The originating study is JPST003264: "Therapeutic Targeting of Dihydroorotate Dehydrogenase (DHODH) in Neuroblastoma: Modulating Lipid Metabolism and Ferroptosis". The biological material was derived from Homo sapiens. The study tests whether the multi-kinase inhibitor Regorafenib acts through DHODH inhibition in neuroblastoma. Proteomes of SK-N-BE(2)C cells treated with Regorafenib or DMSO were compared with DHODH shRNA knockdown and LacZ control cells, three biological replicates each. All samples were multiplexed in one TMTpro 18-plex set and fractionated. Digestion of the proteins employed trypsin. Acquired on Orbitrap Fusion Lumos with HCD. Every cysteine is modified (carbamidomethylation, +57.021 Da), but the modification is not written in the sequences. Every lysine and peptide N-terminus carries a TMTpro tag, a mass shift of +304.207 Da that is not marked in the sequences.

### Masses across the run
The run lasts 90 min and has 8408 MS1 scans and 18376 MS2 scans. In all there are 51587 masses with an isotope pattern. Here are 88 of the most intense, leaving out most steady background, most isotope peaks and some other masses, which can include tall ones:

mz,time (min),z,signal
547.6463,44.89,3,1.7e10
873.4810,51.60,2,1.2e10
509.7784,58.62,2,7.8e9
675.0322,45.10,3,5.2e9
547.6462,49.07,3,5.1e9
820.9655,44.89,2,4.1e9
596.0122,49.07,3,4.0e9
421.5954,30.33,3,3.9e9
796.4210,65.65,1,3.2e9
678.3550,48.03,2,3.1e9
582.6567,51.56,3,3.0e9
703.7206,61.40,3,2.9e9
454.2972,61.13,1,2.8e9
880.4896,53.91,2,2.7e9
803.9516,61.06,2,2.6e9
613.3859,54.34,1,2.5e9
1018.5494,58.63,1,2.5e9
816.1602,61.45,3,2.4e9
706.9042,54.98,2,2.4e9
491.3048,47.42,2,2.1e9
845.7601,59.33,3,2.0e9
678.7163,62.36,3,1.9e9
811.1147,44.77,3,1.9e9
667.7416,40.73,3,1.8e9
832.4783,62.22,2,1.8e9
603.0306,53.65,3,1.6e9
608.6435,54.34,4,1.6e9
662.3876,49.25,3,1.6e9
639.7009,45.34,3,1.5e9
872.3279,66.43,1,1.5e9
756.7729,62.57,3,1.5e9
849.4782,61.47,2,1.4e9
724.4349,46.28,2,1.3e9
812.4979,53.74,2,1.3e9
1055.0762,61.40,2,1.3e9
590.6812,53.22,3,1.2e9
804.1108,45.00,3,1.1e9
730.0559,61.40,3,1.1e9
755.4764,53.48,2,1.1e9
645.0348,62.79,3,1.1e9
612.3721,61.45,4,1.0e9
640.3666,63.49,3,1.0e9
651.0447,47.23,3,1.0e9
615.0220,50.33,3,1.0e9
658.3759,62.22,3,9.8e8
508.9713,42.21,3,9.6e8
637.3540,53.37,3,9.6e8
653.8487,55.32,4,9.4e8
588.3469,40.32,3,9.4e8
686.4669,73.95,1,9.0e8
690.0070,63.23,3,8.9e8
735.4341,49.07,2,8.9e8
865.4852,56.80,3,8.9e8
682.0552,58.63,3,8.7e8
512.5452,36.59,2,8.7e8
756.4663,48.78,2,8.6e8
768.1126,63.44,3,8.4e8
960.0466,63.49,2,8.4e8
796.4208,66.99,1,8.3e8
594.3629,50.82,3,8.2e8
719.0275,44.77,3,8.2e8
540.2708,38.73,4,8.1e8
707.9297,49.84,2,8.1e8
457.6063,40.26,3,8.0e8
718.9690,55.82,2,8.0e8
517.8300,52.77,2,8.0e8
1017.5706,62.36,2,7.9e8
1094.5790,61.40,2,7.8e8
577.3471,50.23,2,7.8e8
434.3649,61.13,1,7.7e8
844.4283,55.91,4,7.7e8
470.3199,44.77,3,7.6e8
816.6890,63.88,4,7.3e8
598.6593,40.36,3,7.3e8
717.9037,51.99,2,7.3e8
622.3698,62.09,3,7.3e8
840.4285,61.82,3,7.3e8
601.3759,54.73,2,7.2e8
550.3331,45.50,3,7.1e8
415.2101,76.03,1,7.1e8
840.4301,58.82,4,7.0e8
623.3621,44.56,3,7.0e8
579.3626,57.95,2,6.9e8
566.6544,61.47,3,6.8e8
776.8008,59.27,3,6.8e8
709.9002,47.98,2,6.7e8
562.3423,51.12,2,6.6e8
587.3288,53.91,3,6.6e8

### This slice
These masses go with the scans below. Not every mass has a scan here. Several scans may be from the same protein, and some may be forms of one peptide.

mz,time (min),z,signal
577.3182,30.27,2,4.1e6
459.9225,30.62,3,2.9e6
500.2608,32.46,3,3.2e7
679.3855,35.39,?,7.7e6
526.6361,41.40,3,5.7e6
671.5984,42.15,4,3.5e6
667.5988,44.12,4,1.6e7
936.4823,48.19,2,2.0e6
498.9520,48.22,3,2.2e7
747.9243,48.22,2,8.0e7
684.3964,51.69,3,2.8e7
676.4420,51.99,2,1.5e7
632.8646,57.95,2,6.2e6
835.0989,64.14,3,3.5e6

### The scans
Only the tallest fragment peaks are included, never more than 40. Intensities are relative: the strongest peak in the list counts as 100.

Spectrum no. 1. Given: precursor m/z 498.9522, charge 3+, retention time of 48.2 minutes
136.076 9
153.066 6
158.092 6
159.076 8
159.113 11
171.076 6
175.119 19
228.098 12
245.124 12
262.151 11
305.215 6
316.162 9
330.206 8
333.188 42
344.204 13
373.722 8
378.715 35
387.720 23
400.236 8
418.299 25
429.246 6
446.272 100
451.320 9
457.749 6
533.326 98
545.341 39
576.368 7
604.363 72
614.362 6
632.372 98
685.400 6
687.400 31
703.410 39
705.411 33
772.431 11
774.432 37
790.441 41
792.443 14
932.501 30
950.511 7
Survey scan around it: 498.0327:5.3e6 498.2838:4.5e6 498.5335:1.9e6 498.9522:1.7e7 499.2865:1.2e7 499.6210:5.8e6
What each peak is: 175.119 [y1], 262.151 [y2], 333.188 [y3], 446.272 [y4], 545.341 [y5], 632.372 [y6], 703.410 [y7], 790.441 [y8], 418.299 [b1], 533.326 [b2], 604.363 [b3], 705.411 [b4], 792.443 [b5], 950.511 [b7], 158.092 [y1-17], 245.124 [y2-17], 316.162 [y3-17], 429.246 [y4-17], 614.362 [y6-18], 685.400 [y7-18], 772.431 [y8-18], 687.400 [b4-18], 774.432 [b5-18], 932.501 [b7-18], 576.368 [a3], 159.076 [internal SA], 305.215 [tag ion]
Candidates:
1. IDATSASVLASR (high)
From: Protein disulfide-isomerase A4 (PDIA4, P13667)

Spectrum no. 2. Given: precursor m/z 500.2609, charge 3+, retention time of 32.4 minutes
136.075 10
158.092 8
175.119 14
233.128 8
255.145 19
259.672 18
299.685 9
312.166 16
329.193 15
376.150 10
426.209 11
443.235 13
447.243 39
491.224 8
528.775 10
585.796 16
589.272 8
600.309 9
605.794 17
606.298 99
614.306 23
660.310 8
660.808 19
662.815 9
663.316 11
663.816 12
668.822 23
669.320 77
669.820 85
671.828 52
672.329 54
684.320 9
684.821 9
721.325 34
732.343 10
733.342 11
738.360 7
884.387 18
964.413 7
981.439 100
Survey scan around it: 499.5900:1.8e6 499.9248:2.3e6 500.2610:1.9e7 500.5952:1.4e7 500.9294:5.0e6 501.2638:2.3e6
What each peak is: 175.119 [y1], 329.193 [y3], 443.235 [y4], 606.298 [y5], 721.325 [y6], 884.387 [y7], 981.439 [y8], 491.224 [y8(2+)], 259.672 [b2(2+)], 447.243 [b5(2+)], 528.775 [b6(2+)], 585.796 [b7(2+)], 614.306 [b8(2+)], 158.092 [y1-17], 255.145 [y2-17], 312.166 [y3-17], 426.209 [y4-17], 589.272 [y5-17], 964.413 [y8-17], 299.685 [b3-17(2+)], 605.794 [b8-17(2+)], 376.150 [internal PYD], 136.075 [immonium Y]
Candidates:
1. GRPYDYNGPR (high)
From: Protein disulfide-isomerase A4 (PDIA4, P13667)

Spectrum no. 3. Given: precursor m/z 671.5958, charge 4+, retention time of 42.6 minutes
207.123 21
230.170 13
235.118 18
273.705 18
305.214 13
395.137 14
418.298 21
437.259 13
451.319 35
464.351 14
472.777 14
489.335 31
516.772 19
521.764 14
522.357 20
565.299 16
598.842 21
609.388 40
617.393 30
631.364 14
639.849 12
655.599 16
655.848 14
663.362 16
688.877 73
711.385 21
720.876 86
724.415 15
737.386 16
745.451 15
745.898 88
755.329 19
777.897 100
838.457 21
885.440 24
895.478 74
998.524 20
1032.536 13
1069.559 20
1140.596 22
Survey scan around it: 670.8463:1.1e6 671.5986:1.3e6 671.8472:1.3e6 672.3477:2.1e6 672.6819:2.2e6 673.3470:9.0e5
What each peak is: 451.319 [y1], 522.357 [y2], 609.388 [y3], 724.415 [y4], 838.457 [y5], 895.478 [y6], 1032.536 [y7], 516.772 [y7(2+)], 565.299 [y8(2+)], 598.842 [b7(2+)], 663.362 [b8(2+)], 720.876 [b9(2+)], 777.897 [b10(2+)], 655.599 [parent-64(4+)], 207.123 [internal PH-28], 235.118 [internal PH], 305.214 [tag ion], 655.848 [parent-64(4+) 13C]
Candidates:
1. RIM[Oxidation]LFTNEDNPHGNDSAK (high)
From: X-ray repair cross-complementing protein 6 (XRCC6, P12956)

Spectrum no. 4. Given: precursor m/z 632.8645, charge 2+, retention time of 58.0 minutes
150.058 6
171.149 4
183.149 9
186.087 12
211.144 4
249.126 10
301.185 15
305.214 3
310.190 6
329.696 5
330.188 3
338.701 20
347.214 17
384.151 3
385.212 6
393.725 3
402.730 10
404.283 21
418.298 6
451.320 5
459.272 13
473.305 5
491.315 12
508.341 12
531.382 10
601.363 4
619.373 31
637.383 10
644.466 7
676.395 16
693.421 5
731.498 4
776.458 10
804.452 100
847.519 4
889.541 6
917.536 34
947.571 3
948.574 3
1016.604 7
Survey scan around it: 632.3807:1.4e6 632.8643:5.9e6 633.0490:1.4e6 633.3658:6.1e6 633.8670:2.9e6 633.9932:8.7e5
What each peak is: 150.058 [y1], 249.126 [y2], 404.283 [b1], 491.315 [b2], 619.373 [b3], 676.395 [b4], 804.452 [b5], 917.536 [b6], 1016.604 [b7], 473.305 [b2-18], 601.363 [b3-18], 776.458 [a5], 889.541 [a6], 186.087 [internal QG], 305.214 [tag ion]
Candidates:
1. VSQGQLVVM (high)
From: Protein disulfide-isomerase A4 (PDIA4, P13667)

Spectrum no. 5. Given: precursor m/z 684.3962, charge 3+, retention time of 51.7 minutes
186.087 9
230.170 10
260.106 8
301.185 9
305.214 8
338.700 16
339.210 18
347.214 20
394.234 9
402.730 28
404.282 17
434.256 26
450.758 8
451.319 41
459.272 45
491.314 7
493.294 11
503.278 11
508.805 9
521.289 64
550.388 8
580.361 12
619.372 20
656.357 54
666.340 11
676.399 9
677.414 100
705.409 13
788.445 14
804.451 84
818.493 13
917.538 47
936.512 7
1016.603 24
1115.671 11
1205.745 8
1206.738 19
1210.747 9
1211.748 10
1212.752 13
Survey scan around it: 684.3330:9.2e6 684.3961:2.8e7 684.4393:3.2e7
Relative to scan 4, this peptide measures about 786.45 Da heavier. The peaks in common include that scan's b1, b2, b3, b4, b5, b6 and b7. Shifted by that mass: scan 4's y1 to 936.512 (y5 here).
What each peak is: 451.319 [y1], 580.361 [y2], 677.414 [y3], 339.210 [y3(2+)], 936.512 [y5], 404.282 [b1], 491.314 [b2], 619.372 [b3], 676.399 [b4], 804.451 [b5], 917.538 [b6], 1016.603 [b7], 1115.671 [b8], 788.445 [y4-17], 394.234 [y4-18(2+)], 186.087 [internal QG], 260.106 [internal MQ], 305.214 [tag ion]
Candidates:
1. VSQGQLVVMQPEK (high)
From: Protein disulfide-isomerase A4 (PDIA4, P13667)

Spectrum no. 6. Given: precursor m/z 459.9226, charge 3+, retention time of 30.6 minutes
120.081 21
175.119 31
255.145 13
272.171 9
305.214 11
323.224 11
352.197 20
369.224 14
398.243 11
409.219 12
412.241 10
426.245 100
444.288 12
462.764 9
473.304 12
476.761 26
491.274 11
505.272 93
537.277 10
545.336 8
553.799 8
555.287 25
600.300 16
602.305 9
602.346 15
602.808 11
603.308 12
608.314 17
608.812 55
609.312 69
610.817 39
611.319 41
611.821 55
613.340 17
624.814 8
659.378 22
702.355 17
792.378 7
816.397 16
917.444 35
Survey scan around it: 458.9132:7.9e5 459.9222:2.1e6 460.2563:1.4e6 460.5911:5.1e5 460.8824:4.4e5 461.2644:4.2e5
What each peak is: 175.119 [y1], 272.171 [y2], 369.224 [y3], 426.245 [y4], 555.287 [y5], 702.355 [y6], 816.397 [y7], 917.444 [y8], 412.241 [b4(2+)], 476.761 [b5(2+)], 505.272 [b6(2+)], 553.799 [b7(2+)], 255.145 [y2-17], 352.197 [y3-17], 409.219 [y4-17], 537.277 [y5-18], 545.336 [b2-17], 659.378 [b3-17], 120.081 [immonium F], 305.214 [tag ion]
Candidates:
1. RTNFEGPPR (high)
From: Fibronectin type III and SPRY domain-containing protein 1 (FSD1, Q9BTV5)

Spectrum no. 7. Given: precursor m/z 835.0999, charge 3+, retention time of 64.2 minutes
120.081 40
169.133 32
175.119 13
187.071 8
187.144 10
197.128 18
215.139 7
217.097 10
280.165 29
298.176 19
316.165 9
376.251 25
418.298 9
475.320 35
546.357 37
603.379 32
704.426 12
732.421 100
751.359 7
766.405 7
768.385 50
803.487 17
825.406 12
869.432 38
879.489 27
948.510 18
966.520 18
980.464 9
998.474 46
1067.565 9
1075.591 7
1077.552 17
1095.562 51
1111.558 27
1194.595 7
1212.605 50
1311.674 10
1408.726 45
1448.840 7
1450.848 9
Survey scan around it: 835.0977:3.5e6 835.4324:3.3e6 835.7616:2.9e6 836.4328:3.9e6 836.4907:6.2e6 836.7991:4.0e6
What each peak is: 175.119 [y1], 768.385 [y6], 869.432 [y7], 998.474 [y8], 1111.558 [y9], 1212.605 [y10], 1311.674 [y11], 1408.726 [y12], 376.251 [b1], 475.320 [b2], 546.357 [b3], 603.379 [b4], 732.421 [b5], 879.489 [b6], 966.520 [b7], 1095.562 [b8], 751.359 [y6-17], 980.464 [y8-18], 1194.595 [y10-18], 948.510 [b7-18], 1077.552 [b8-18], 704.426 [a5], 1067.565 [a8], 169.133 [internal PV-28], 187.071 [internal GE], 187.144 [internal TL-28], 197.128 [internal PV], 215.139 [internal TL], 280.165 [internal PVT-18], 298.176 [internal PVT], 316.165 [internal PAF], 120.081 [immonium F]
Candidates:
1. AVAGEFSEPVTLETPAFMFR (high)
From: Fibronectin type III and SPRY domain-containing protein 1 (FSD1, Q9BTV5)

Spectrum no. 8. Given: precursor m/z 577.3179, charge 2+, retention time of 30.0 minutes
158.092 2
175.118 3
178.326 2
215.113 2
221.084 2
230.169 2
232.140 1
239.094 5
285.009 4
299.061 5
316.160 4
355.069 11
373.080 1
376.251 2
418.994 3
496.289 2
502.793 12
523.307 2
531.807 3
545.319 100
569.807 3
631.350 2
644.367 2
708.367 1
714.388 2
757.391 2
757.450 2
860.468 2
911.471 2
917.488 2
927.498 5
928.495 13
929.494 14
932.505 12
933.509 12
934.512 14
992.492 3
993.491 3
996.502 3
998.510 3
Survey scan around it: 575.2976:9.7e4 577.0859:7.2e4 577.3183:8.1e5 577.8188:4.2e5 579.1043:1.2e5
What each peak is: 175.118 [y1], 232.140 [y2], 631.350 [y6], 376.251 [b1], 708.367 [b4], 158.092 [y1-17], 215.113 [y2-17], 316.160 [y3-17], 714.388 [y7-64], 644.367 [b4-64], 757.450 [b5-64], 545.319 [parent-64(2+)]
Candidates:
1. AM[Oxidation]QGLTGR (fairly high)
From: Splicing factor U2AF 65 kDa subunit (U2AF2, P26368)

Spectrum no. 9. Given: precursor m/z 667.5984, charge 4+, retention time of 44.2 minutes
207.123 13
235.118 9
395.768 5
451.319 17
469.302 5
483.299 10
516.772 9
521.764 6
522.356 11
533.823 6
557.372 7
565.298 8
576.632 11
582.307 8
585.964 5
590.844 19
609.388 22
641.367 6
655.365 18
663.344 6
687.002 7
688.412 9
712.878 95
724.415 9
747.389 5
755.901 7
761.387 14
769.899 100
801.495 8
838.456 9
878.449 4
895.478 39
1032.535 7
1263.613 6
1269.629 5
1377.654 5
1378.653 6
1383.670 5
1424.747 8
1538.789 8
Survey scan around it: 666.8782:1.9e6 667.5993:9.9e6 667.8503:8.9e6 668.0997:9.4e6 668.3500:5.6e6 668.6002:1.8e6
Relative to scan 3, this peptide measures about 15.99 Da lighter. The peaks in common include that scan's y2, y3, y4, y5, y6, y7, y7(2+) and y8(2+). Moved by the same mass, divided by the ion's charge: that scan's b7(2+) to 590.844, b8(2+) to 655.365, b9(2+) to 712.878, b10(2+) to 769.899.
What each peak is: 451.319 [y1], 522.356 [y2], 609.388 [y3], 724.415 [y4], 838.456 [y5], 895.478 [y6], 1032.535 [y7], 516.772 [y7(2+)], 565.298 [y8(2+)], 483.299 [b5(2+)], 533.823 [b6(2+)], 590.844 [b7(2+)], 655.365 [b8(2+)], 1424.747 [b9], 712.878 [b9(2+)], 1538.789 [b10], 769.899 [b10(2+)], 687.002 [b15(3+)], 878.449 [y6-17], 557.372 [b2-17], 688.412 [b3-17], 801.495 [b4-17], 761.387 [b10-17(2+)], 663.344 [parent-17(4+)], 207.123 [internal PH-28], 235.118 [internal PH]
Candidates:
1. RIMLFTNEDNPHGNDSAK (high)
From: X-ray repair cross-complementing protein 6 (XRCC6, P12956)

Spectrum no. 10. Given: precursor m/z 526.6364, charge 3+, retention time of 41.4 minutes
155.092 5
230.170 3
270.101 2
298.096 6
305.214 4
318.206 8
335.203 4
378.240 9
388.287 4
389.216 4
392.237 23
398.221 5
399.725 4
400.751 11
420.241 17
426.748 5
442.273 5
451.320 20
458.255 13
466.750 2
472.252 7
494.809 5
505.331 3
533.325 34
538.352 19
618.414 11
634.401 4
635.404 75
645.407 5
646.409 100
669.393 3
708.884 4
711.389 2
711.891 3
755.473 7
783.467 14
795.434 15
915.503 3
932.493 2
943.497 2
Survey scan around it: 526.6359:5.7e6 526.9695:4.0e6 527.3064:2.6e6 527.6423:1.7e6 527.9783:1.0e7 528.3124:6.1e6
What each peak is: 451.320 [y1], 538.352 [y2], 635.404 [y3], 318.206 [y3(2+)], 795.434 [y4], 398.221 [y4(2+)], 932.493 [y5], 466.750 [y5(2+)], 420.241 [b1], 533.325 [b2], 646.409 [b3], 783.467 [b4], 392.237 [b4(2+)], 943.497 [b5], 472.252 [b5(2+)], 389.216 [y4-18(2+)], 505.331 [a2], 618.414 [a3], 755.473 [a4], 915.503 [a5], 270.101 [internal HC-28], 298.096 [internal HC], 305.214 [tag ion]
Candidates:
1. DLLHCPSK (high)
From: Autophagy protein 5 (ATG5, Q9H1Y0)

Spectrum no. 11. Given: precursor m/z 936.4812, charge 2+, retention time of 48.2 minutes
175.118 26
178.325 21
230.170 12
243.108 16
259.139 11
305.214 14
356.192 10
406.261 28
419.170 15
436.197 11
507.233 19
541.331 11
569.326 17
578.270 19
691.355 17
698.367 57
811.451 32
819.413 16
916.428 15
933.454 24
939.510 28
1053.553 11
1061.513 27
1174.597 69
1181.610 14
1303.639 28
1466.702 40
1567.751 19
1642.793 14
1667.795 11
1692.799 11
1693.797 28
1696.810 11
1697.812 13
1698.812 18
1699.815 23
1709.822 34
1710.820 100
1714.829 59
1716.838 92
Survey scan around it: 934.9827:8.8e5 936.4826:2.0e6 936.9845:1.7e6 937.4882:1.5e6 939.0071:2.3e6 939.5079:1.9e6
What each peak is: 175.118 [y1], 436.197 [y3], 507.233 [y4], 578.270 [y5], 691.355 [y6], 819.413 [y7], 933.454 [y8], 1061.513 [y9], 1174.597 [y10], 1303.639 [y11], 1466.702 [y12], 406.261 [b1], 569.326 [b2], 698.367 [b3], 811.451 [b4], 939.510 [b5], 1053.553 [b6], 1181.610 [b7], 259.139 [y2-17], 419.170 [y3-17], 916.428 [y8-17], 541.331 [a2], 243.108 [internal QN], 356.192 [internal LQN], 305.214 [tag ion]
Candidates:
1. TYELQNQLAACTR (high)
From: Fibronectin type III and SPRY domain-containing protein 1 (FSD1, Q9BTV5)

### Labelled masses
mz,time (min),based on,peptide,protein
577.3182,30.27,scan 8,AM[Oxidation]QGLTGR,U2AF2
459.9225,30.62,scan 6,RTNFEGPPR,FSD1
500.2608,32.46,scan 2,GRPYDYNGPR,PDIA4
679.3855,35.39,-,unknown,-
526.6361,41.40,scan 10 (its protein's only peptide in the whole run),DLLHCPSK,ATG5 (rests on one peptide)
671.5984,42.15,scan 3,RIM[Oxidation]LFTNEDNPHGNDSAK,XRCC6
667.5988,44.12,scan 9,RIMLFTNEDNPHGNDSAK,XRCC6
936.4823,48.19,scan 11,TYELQNQLAACTR,FSD1
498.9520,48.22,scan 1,IDATSASVLASR,PDIA4
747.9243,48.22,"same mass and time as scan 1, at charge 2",IDATSASVLASR,PDIA4
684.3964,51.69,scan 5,VSQGQLVVMQPEK,PDIA4
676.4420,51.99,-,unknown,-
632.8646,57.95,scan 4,VSQGQLVVM,PDIA4
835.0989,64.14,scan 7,AVAGEFSEPVTLETPAFMFR,FSD1

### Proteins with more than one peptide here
- Scans 1, 2, 4 and 5: 4 peptides of Protein disulfide-isomerase A4 (PDIA4, P13667). These scans cover residues 120-131, 261-270 and 350-362 of its 645 residues.
- Scans 6, 7 and 11: 3 peptides of Fibronectin type III and SPRY domain-containing protein 1 (FSD1, Q9BTV5). These scans cover residues 77-89, 204-212 and 252-271 of its 496 residues.